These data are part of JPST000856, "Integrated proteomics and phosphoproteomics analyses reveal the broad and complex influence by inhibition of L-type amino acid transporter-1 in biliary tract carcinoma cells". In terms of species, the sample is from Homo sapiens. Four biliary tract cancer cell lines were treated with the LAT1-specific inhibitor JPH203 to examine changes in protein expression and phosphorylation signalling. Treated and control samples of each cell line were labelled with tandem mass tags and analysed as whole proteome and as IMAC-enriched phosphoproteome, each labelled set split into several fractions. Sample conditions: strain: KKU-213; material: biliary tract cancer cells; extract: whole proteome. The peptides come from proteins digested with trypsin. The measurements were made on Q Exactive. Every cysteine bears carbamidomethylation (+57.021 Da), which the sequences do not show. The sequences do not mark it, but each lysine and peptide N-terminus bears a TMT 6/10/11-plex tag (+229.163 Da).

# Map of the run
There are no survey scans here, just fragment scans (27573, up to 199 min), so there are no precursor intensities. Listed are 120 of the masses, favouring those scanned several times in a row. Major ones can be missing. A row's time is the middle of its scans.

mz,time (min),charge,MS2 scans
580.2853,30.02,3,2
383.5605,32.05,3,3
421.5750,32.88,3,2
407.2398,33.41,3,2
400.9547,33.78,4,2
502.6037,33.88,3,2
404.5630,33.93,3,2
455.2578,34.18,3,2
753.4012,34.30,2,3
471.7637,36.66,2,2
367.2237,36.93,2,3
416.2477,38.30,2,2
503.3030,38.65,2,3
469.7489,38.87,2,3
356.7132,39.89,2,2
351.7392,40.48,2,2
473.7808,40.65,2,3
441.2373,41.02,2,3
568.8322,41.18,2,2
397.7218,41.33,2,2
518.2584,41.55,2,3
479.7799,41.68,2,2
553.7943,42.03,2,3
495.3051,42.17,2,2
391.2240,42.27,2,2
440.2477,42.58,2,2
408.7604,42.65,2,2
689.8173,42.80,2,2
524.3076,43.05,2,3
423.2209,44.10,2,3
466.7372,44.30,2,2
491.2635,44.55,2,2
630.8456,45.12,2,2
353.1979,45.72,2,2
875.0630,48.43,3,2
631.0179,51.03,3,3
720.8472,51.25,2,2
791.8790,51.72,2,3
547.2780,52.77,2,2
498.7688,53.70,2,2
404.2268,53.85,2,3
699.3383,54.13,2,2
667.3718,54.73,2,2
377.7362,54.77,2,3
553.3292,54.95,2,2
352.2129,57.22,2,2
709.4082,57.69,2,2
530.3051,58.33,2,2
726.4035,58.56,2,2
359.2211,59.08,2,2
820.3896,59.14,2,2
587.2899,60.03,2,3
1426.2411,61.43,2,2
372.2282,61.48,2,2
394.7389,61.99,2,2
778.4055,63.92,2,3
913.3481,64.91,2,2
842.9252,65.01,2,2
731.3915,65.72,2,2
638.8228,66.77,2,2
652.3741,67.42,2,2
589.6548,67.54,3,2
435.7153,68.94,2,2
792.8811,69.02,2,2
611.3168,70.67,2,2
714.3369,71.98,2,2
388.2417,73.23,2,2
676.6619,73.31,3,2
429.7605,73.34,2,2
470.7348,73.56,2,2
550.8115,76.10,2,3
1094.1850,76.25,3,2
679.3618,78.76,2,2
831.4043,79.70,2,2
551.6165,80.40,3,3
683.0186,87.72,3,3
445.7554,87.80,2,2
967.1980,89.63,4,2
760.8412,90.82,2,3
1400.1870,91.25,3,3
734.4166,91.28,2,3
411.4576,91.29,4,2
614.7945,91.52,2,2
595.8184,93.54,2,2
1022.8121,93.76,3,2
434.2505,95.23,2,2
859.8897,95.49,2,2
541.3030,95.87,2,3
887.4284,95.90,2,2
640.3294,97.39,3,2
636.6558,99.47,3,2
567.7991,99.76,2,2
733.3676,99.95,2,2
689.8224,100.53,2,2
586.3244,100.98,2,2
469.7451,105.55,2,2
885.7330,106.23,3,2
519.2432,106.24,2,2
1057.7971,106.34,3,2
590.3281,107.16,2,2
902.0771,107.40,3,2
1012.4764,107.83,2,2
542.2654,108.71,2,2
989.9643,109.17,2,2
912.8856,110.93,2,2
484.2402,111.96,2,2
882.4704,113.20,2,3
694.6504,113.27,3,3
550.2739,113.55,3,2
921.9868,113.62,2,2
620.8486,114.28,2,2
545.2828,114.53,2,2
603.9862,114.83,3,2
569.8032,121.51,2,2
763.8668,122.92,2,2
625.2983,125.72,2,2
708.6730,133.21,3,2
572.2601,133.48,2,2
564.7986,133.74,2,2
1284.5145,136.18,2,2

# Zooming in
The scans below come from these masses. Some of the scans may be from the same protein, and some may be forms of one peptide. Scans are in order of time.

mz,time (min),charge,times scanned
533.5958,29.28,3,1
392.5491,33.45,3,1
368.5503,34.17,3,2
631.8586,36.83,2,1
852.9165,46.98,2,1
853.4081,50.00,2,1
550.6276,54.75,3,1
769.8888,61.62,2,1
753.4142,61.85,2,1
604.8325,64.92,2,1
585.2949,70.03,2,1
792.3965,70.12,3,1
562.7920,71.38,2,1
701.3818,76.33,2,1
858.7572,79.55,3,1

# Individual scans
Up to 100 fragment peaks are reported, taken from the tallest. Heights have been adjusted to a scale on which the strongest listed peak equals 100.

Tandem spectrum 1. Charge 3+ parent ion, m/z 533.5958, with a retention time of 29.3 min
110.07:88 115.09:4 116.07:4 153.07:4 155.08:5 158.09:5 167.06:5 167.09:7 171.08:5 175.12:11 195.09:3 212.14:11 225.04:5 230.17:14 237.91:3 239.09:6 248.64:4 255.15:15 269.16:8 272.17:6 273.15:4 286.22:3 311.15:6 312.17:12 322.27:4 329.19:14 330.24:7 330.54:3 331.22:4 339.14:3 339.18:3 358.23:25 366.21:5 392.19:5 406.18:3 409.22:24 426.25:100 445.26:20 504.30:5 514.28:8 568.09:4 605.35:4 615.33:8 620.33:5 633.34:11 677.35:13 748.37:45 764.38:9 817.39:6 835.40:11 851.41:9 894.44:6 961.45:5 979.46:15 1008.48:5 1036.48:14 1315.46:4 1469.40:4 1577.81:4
Fragment assignments: 175.12 y1, 272.17 y2, 329.19 y3, 426.25 y4, 620.33 y6, 677.35 y7, 339.18 y7^2, 764.38 y8, 851.41 y9, 358.23 b1, 445.26 b2, 633.34 b4, 748.37 b5, 835.40 b6, 979.46 b8, 1036.48 b9, 158.09 y1-NH3, 255.15 y2-NH3, 312.17 y3-NH3, 409.22 y4-NH3, 514.28 b3-H2O, 615.33 b4-H2O, 817.39 b6-H2O, 961.45 b8-H2O, 330.24 a1, 504.30 a3, 605.35 a4, 1008.48 a9, 155.08 PG internal, 167.09 GH-CO internal, 195.09 GH internal, 339.14 SGGH internal, 110.07 Imm-H, 230.17 intact tag
Call: QSSTDSSGGHPGPR, 99%

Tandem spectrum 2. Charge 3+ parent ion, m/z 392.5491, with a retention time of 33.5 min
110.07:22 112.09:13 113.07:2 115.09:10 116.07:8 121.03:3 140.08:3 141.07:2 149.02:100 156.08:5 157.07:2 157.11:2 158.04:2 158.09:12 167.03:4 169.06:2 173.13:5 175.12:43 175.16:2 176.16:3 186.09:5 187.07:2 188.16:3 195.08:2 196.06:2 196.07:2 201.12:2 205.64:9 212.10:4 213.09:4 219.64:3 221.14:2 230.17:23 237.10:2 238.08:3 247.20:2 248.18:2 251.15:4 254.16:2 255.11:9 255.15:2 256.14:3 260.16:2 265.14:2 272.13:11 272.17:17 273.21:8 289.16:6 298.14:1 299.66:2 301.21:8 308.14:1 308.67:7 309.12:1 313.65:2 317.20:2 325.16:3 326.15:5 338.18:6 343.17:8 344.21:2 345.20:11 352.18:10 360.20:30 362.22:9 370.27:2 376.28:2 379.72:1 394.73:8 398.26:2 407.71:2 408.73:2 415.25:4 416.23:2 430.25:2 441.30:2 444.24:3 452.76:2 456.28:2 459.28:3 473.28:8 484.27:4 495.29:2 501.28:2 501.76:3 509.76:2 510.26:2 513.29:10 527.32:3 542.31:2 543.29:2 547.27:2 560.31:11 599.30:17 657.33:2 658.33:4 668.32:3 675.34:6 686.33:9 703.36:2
Fragment assignments: 175.12 y1, 289.16 y2, 360.20 y3, 473.28 y4, 560.31 y5, 675.34 y6, 416.23 y7^2, 345.20 b1, 251.15 b2^2, 308.67 b3^2, 703.36 b4, 352.18 b4^2, 408.73 b5^2, 444.24 b6^2, 157.11 y1-H2O, 158.09 y1-NH3, 272.13 y2-NH3, 343.17 y3-NH3, 542.31 y5-H2O, 543.29 y5-NH3, 657.33 y6-H2O, 407.71 y7-NH3^2, 484.27 b2-NH3, 599.30 b3-NH3, 686.33 b4-NH3, 317.20 a1, 112.09 Imm-R-NH3, 230.17 intact tag
Call: DRDSIANR, 99%

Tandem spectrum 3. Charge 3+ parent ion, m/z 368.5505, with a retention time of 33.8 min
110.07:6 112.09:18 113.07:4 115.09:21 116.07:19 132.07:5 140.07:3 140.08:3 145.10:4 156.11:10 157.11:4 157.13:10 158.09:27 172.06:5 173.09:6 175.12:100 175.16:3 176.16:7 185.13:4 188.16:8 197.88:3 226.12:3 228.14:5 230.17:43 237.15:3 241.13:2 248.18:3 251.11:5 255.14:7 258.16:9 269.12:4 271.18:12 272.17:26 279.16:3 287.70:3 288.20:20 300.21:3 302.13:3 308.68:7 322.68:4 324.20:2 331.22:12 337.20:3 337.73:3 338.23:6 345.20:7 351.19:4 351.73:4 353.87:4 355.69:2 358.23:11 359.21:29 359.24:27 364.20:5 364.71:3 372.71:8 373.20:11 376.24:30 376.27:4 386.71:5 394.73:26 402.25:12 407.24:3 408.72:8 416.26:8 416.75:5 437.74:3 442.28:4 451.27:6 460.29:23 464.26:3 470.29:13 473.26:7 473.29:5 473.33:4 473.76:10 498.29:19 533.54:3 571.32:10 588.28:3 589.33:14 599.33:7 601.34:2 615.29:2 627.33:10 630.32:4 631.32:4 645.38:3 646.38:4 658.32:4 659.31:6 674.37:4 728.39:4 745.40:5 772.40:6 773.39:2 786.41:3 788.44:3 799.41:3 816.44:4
Fragment assignments: 175.12 y1, 288.20 y2, 359.24 y3, 460.29 y4, 589.33 y5, 359.21 b1, 258.16 b2^2, 322.68 b3^2, 745.40 b4, 373.20 b4^2, 816.44 b5, 408.72 b5^2, 157.11 y1-H2O, 158.09 y1-NH3, 271.18 y2-NH3, 442.28 y4-H2O, 571.32 y5-H2O, 364.71 y6-NH3^2, 498.29 b2-NH3, 627.33 b3-NH3, 364.20 b4-H2O^2, 799.41 b5-NH3, 331.22 a1, 788.44 a5, 145.10 TA-CO internal, 157.13 AI-CO internal, 173.09 TA internal, 185.13 AI internal, 302.13 ETA internal, 112.09 Imm-R-NH3, 230.17 intact tag
Call: ERETAIR, 99%

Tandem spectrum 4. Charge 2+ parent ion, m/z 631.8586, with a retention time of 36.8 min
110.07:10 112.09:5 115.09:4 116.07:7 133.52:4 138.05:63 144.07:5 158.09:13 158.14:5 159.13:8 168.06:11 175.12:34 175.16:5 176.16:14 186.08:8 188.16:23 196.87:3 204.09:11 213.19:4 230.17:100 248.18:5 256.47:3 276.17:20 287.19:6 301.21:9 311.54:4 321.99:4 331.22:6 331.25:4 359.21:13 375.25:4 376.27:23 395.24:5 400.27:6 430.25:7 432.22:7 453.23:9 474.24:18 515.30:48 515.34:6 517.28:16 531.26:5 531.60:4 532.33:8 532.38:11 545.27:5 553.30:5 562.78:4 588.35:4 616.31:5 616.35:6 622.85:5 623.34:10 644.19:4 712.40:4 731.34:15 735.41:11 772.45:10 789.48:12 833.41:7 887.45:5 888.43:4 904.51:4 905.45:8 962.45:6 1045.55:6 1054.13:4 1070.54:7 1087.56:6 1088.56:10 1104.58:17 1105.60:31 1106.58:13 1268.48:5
Fragment assignments: 376.27 y1, 532.38 y2, 789.48 y5, 395.24 y5^2, 904.51 y6, 359.21 b1, 474.24 b2, 545.27 b3, 616.31 b4, 731.34 b5, 772.45 y5-NH3, 331.22 a1, 517.28 a3, 622.85 prec-H2O^2, 623.34 prec-NH3^2, 112.09 Imm-R-NH3, 230.17 intact tag
Call: EDAAN[Deamidated]RK, 99%

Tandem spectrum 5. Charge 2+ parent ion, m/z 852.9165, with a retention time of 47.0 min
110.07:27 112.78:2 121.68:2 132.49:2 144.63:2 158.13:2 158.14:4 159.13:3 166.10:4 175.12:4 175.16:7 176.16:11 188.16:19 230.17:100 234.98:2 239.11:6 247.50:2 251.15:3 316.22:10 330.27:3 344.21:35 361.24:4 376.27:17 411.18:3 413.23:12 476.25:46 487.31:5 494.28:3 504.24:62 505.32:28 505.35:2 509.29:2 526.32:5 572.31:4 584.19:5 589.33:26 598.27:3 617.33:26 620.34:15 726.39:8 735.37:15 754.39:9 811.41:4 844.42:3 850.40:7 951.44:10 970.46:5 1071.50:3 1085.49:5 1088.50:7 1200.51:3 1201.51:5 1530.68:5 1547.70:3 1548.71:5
Fragment assignments: 376.27 y1, 505.32 y2, 620.34 y3, 735.37 y4, 850.40 y5, 951.44 y6, 1088.50 y7, 344.21 b1, 504.24 b2, 617.33 b3, 754.39 b4, 970.46 b6, 1085.49 b7, 1200.51 b8, 487.31 y2-H2O, 316.22 a1, 476.25 a2, 589.33 a3, 726.39 a4, 239.11 HT internal, 251.15 IH internal, 411.18 CIH internal, 110.07 Imm-H, 230.17 intact tag
Call: NCIHTDDDEK, 99%

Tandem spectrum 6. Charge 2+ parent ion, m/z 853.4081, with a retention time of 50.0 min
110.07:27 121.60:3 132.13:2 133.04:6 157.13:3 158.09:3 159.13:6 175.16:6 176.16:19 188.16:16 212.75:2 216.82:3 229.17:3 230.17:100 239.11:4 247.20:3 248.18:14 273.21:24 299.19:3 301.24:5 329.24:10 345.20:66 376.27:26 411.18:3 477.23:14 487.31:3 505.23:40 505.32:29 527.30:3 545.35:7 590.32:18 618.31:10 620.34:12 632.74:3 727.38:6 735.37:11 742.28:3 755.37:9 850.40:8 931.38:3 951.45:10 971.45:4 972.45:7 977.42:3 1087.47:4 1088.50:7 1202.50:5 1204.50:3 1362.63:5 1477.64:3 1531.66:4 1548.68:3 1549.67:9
Against scan 5, this peptide measures about 0.98 Da heavier. Shared peaks include scan 5's y1, y2, y3, y4, y5, y6 and y7. Moved by the same mass: that scan's b1 to 345.20, b2 to 505.23, b3 to 618.31, b4 to 755.37, b6 to 971.45.
Fragment assignments: 376.27 y1, 505.32 y2, 620.34 y3, 735.37 y4, 850.40 y5, 951.45 y6, 1088.50 y7, 345.20 b1, 505.23 b2, 618.31 b3, 755.37 b4, 971.45 b6, 487.31 y2-H2O, 477.23 a2, 590.32 a3, 727.38 a4, 239.11 HT internal, 411.18 CIH internal, 110.07 Imm-H, 133.04 Imm-C(cam), 230.17 intact tag
Call: N[Deamidated]CIHTDDDEK, 99%

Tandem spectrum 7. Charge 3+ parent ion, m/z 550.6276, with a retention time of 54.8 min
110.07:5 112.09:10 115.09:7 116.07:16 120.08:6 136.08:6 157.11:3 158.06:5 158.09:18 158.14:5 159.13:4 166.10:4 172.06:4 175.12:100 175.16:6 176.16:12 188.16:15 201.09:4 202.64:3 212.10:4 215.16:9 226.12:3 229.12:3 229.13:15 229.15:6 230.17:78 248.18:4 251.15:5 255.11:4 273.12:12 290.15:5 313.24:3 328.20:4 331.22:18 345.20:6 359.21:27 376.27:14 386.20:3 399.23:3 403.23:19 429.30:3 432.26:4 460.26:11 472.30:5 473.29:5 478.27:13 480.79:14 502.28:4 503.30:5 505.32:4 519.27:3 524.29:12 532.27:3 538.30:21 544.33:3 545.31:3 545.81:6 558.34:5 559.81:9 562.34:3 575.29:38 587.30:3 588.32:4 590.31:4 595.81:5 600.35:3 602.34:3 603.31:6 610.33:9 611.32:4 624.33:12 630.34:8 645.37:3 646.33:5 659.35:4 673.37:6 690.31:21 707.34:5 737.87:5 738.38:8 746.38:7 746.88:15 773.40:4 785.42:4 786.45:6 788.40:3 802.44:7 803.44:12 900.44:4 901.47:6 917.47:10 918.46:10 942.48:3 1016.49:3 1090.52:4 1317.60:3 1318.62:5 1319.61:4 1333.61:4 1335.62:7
Fragment assignments: 175.12 y1, 290.15 y2, 403.23 y3, 532.27 y4, 603.31 y5, 480.79 y6^2, 538.30 y7^2, 595.81 y8^2, 646.33 y9^2, 359.21 b1, 460.26 b2, 575.29 b3, 690.31 b4, 524.29 b5^2, 559.81 b6^2, 624.33 b7^2, 157.11 y1-H2O, 158.09 y1-NH3, 273.12 y2-NH3, 386.20 y3-NH3, 587.30 y8-NH3^2, 331.22 a1, 432.26 a2, 201.09 AE internal, 229.12 LD internal, 429.30 KA internal, 473.29 DK internal, 544.33 DKA internal, 558.34 KAE internal, 588.32 N[Deamidated]DK internal, 659.35 N[Deamidated]DKA internal, 673.37 DKAE internal, 112.09 Imm-R-NH3, 230.17 intact tag
Call: ETN[Deamidated]DKAELDR, 99%

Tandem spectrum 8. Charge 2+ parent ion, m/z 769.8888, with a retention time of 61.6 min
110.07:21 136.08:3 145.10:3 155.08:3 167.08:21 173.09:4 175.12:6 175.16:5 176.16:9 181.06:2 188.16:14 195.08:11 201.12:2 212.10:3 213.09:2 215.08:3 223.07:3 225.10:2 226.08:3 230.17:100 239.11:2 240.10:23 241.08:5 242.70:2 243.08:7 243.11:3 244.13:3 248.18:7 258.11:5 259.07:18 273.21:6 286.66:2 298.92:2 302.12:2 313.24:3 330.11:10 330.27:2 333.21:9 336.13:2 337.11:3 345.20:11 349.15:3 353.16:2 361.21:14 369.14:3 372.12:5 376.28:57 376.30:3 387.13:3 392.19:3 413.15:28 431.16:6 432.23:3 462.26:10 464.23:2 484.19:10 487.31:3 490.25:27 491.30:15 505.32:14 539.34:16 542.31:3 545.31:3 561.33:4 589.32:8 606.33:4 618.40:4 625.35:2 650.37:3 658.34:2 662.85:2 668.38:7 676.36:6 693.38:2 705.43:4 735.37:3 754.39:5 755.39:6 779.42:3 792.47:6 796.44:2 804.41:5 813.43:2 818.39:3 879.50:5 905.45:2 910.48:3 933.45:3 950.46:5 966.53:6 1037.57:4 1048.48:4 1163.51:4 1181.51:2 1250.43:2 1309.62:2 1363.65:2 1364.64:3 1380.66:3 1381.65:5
Fragment assignments: 376.28 y1, 491.30 y2, 606.33 y3, 735.37 y4, 950.46 y6, 361.21 b1, 490.25 b2, 589.32 b3, 676.36 b4, 804.41 b5, 933.45 b6, 1048.48 b7, 1163.51 b8, 658.34 b4-H2O, 333.21 a1, 462.26 a2, 561.33 a3, 230.17 intact tag
Call: MEVSQEDDK, 99%

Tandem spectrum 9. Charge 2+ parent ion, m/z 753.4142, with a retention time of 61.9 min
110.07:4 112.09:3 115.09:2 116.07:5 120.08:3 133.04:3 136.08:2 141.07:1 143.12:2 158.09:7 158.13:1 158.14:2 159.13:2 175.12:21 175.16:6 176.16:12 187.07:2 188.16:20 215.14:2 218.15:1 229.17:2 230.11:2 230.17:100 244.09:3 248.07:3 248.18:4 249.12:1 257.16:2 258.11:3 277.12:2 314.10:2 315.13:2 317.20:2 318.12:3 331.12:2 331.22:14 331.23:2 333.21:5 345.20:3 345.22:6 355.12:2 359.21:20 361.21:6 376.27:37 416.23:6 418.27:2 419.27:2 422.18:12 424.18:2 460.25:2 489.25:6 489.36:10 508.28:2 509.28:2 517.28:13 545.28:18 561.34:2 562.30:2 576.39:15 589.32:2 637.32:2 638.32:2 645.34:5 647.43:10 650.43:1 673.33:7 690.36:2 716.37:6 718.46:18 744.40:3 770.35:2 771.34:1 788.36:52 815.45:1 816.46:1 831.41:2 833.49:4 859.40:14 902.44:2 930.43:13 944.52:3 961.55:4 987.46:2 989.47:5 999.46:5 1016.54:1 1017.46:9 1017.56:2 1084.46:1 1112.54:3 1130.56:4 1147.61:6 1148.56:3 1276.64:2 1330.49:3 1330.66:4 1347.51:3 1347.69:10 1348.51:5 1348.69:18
Fragment assignments: 376.27 y1, 489.36 y2, 576.39 y3, 647.43 y4, 718.46 y5, 833.49 y6, 961.55 y7, 1147.61 y9, 359.21 b1, 416.23 b2, 545.28 b3, 673.33 b4, 788.36 b5, 859.40 b6, 930.43 b7, 1017.46 b8, 1130.56 b9, 816.46 y6-NH3, 944.52 y7-NH3, 770.35 b5-H2O, 999.46 b8-H2O, 1112.54 b9-H2O, 331.22 a1, 517.28 a3, 645.34 a4, 831.41 a6, 902.44 a7, 989.47 a8, 744.40 prec-H2O^2, 187.07 GE internal, 230.11 AAS internal, 244.09 QD internal, 258.11 EQ internal, 315.13 GEQ internal, 230.17 intact tag
Call: EGEQDAASLK, 99%

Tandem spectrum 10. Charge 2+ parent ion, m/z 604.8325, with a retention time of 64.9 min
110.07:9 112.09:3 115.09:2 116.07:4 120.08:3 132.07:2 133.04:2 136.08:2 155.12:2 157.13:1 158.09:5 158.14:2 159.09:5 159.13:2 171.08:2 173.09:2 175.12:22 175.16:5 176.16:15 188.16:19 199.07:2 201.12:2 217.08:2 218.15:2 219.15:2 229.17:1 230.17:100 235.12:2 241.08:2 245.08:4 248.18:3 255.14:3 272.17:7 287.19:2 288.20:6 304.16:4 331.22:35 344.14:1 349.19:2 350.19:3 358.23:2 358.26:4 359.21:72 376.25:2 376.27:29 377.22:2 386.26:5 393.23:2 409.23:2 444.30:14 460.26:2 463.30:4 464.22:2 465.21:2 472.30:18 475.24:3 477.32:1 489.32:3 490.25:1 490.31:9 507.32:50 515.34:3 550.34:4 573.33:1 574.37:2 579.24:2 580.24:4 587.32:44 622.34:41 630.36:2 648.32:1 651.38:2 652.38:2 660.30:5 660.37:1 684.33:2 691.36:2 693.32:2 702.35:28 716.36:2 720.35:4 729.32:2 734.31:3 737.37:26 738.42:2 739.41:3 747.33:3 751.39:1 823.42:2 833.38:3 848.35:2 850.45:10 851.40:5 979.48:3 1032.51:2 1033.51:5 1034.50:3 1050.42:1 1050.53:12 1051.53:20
Fragment assignments: 175.12 y1, 331.22 y2, 622.34 y4, 737.37 y5, 850.45 y6, 359.21 b1, 472.30 b2, 587.32 b3, 158.09 y1-NH3, 444.30 a2, 112.09 Imm-R-NH3, 136.08 Imm-Y, 230.17 intact tag
Call: ELN[Deamidated]QYRR, 80% / LEDYQRR, 10%

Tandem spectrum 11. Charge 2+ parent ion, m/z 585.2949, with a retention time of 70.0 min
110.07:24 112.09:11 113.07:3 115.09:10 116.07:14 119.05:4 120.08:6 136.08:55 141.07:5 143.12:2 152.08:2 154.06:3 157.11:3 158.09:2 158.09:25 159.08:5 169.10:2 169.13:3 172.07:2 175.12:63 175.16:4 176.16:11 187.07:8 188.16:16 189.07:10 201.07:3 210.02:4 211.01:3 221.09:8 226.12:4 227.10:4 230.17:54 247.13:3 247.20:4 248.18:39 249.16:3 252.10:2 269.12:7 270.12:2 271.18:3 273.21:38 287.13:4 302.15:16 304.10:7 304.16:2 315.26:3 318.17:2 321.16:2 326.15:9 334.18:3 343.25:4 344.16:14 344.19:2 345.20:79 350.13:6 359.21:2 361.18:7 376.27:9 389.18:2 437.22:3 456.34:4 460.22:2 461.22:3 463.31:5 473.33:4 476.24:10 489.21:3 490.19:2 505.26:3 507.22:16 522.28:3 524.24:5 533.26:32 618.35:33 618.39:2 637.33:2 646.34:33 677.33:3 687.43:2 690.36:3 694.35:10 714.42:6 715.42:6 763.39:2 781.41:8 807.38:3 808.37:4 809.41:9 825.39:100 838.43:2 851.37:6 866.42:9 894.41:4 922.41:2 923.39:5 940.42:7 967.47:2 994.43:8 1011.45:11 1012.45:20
Fragment assignments: 175.12 y1, 304.16 y2, 361.18 y3, 524.24 y4, 637.33 y5, 694.35 y6, 825.39 y7, 345.20 b1, 476.24 b2, 533.26 b3, 646.34 b4, 809.41 b5, 866.42 b6, 157.11 y1-H2O, 158.09 y1-NH3, 287.13 y2-NH3, 344.16 y3-NH3, 507.22 y4-NH3, 677.33 y6-NH3, 807.38 y7-H2O, 808.37 y7-NH3, 505.26 a3, 618.35 a4, 781.41 a5, 838.43 a6, 159.08 GE-CO internal, 187.07 GE internal, 189.07 MG internal, 221.09 YG internal, 302.15 MGL internal, 334.18 GLY internal, 350.13 YGE internal, 112.09 Imm-R-NH3, 136.08 Imm-Y, 230.17 intact tag
Call: N[Deamidated]MGLYGER, 99%

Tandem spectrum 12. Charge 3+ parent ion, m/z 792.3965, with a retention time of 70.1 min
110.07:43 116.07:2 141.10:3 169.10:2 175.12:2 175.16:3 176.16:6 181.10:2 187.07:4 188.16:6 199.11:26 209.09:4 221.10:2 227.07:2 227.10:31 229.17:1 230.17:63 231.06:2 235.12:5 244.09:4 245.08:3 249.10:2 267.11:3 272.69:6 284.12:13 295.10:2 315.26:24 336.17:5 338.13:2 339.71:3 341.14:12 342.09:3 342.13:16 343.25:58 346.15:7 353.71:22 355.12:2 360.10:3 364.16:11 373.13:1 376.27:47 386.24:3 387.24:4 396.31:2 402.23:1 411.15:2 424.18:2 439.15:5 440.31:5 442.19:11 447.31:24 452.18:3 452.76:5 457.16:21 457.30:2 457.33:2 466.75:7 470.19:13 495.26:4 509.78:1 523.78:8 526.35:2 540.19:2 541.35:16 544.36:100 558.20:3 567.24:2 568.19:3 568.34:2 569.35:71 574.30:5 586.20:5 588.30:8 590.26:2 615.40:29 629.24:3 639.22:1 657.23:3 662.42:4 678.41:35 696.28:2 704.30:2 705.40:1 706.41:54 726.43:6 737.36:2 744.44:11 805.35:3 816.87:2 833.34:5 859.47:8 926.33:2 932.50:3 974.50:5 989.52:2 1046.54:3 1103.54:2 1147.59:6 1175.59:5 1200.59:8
Fragment assignments: 376.27 y1, 447.31 y2, 544.36 y3, 272.69 y3^2, 615.40 y4, 744.44 y5, 859.47 y6, 974.50 y7, 1103.54 y8, 1200.59 y9, 343.25 b1, 440.31 b2, 569.35 b3, 706.41 b4, 353.71 b4^2, 402.23 b5^2, 932.50 b6, 466.75 b6^2, 989.52 b7, 495.26 b7^2, 1046.54 b8, 523.78 b8^2, 1175.59 b9, 588.30 b9^2, 526.35 y3-H2O, 726.43 y5-H2O, 315.26 a1, 541.35 a3, 678.41 a4, 1147.59 a9, 141.10 AP-CO internal, 169.10 AP internal, 187.07 EG internal, 199.11 PE-CO internal, 209.09 PE-H2O internal, 227.07 ED-H2O internal, 227.10 PE internal, 231.06 DD internal, 235.12 HP internal, 244.09 EGG internal, 245.08 ED internal, 249.10 EH-H2O internal, 267.11 EH internal, 284.12 PEG internal, 341.14 PEGG internal, 342.09 EDD-H2O internal, 342.13 PED internal, 346.15 PEH-H2O internal, 360.10 EDD internal, 364.16 PEH internal, 373.13 EGGE internal, 457.16 PEDD internal, 470.19 PEGGE internal, 567.24 PEGGEP internal, 586.20 PEDDE internal, 590.26 PEHPE internal, 657.23 PEDDEA internal, 110.07 Imm-H, 230.17 intact tag
Call: LPEHPEGGEPEDDEAPAK, 99%

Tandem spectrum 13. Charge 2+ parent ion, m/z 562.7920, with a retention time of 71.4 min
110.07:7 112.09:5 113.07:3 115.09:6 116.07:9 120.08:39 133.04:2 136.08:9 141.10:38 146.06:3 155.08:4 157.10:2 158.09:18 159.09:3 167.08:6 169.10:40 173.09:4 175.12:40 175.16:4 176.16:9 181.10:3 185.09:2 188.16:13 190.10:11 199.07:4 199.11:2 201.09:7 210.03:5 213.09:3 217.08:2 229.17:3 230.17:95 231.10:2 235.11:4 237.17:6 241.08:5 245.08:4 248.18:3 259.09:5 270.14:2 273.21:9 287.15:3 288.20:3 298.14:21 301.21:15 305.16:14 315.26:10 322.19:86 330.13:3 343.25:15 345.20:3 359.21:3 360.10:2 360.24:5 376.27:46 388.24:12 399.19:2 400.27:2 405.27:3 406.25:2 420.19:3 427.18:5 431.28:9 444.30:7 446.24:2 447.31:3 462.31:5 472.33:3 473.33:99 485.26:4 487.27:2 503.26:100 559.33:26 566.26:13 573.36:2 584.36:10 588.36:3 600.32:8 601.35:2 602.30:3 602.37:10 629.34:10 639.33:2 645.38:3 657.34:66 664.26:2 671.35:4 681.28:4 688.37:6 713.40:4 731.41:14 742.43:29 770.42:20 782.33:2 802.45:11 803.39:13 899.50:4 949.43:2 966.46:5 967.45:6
Fragment assignments: 175.12 y1, 322.19 y2, 566.26 y4, 681.28 y5, 782.33 y6, 343.25 b1, 444.30 b2, 559.33 b3, 688.37 b4, 803.39 b5, 158.09 y1-NH3, 305.16 y2-NH3, 420.19 y3-NH3, 664.26 y5-NH3, 315.26 a1, 360.10 N[Deamidated]ED internal, 112.09 Imm-R-NH3, 120.08 Imm-F, 230.17 intact tag
Call: LTN[Deamidated]EDFR, 99%

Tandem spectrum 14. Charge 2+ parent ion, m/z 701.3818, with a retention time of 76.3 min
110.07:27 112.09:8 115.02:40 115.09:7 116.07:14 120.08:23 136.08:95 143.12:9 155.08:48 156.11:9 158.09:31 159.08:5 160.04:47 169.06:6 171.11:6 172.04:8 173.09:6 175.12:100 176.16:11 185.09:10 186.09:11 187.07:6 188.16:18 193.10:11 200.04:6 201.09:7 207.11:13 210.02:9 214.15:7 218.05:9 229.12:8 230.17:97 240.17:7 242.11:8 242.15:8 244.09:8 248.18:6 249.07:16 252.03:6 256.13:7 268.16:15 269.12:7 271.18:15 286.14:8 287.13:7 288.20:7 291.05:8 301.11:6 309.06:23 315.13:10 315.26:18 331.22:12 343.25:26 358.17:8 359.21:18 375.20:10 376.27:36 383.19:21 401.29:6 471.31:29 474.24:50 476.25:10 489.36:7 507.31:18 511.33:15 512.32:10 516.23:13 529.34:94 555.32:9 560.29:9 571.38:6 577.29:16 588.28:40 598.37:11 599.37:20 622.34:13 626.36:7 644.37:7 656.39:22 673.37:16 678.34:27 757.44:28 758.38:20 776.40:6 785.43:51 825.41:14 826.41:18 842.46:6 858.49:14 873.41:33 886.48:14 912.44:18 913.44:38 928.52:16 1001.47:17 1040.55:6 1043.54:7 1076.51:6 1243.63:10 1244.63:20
Fragment assignments: none made
Call: unidentified

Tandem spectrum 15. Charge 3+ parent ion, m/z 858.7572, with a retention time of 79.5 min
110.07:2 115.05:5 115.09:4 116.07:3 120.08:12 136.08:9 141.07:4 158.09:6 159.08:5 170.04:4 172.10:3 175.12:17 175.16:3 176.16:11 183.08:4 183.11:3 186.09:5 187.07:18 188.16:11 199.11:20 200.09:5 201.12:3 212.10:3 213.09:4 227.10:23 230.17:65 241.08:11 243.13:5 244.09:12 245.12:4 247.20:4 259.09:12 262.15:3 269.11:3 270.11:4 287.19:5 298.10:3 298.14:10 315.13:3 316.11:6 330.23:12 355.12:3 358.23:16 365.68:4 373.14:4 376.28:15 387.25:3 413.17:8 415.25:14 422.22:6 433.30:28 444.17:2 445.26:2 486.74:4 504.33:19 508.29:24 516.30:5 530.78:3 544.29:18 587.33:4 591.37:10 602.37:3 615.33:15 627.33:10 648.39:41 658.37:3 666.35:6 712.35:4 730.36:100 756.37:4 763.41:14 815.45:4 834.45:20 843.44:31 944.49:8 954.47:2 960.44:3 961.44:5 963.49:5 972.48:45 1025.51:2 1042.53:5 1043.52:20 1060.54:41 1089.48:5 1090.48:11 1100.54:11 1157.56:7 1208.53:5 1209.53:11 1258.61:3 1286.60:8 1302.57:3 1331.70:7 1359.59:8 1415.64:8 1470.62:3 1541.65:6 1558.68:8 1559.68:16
Fragment assignments: 376.28 y1, 433.30 y2, 504.33 y3, 591.37 y4, 648.39 y5, 763.41 y6, 834.45 y7, 963.49 y8, 1060.54 y9, 530.78 y9^2, 287.19 b1, 415.25 b2, 544.29 b3, 615.33 b4, 730.36 b5, 843.44 b6, 972.48 b7, 1043.52 b8, 1100.54 b9, 1157.56 b10, 1286.60 b11, 1415.64 b12, 1042.53 y9-H2O, 712.35 b5-H2O, 954.47 b7-H2O, 1025.51 b8-H2O, 387.25 a2, 516.30 a3, 587.33 a4, 815.45 a6, 944.49 a7, 1258.61 a11, 115.05 GG internal, 141.07 SA-H2O internal, 159.08 SA internal, 186.09 AGG internal, 187.07 AD internal, 199.11 PE-CO internal, 227.10 PE internal, 241.08 EE-H2O internal, 243.13 LE internal, 244.09 GGE internal, 259.09 EE internal, 298.10 EAD-H2O internal, 298.14 PEA internal, 315.13 EAGG internal, 316.11 EAD internal, 373.14 GGEE internal, 413.17 PEAN[Deamidated] internal, 444.17 QEAD internal, 230.17 intact tag
Call: GQEADLEAGGEEVPEAN[Deamidated]GSAGK, 99%

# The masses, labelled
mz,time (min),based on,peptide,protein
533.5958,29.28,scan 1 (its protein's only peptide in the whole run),QSSTDSSGGHPGPR,WWTR1 (rests on one peptide)
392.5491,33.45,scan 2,DRDSIANR,RNF6
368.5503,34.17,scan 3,ERETAIR,STX12
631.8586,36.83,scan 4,EDAAN[Deamidated]RK,GSN
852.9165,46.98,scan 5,NCIHTDDDEK,SQOR
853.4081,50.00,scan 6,N[Deamidated]CIHTDDDEK,SQOR
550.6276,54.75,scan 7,ETN[Deamidated]DKAELDR,IK
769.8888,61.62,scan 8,MEVSQEDDK,CIT
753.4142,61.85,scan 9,EGEQDAASLK,ZC3H4
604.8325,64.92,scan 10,ELN[Deamidated]QYRR (uncertain),"ZC3H4, if the peptide is right"
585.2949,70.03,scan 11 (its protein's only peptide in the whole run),N[Deamidated]MGLYGER,GOT2 (rests on one peptide)
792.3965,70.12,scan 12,LPEHPEGGEPEDDEAPAK,LYAR
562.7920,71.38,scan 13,LTN[Deamidated]EDFR,IK
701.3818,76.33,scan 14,no label,-
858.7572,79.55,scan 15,GQEADLEAGGEEVPEAN[Deamidated]GSAGK,LYAR

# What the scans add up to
- Scans 7 and 13: 2 peptides of Protein Red (IK, Q13123). These scans cover residues 31-37 and 521-530 of its 557 residues.
- Scans 12 and 15: 2 peptides of Cell growth-regulating nucleolar protein (LYAR, Q9NX58). These scans cover residues 226-247 and 289-306 of its 379 residues.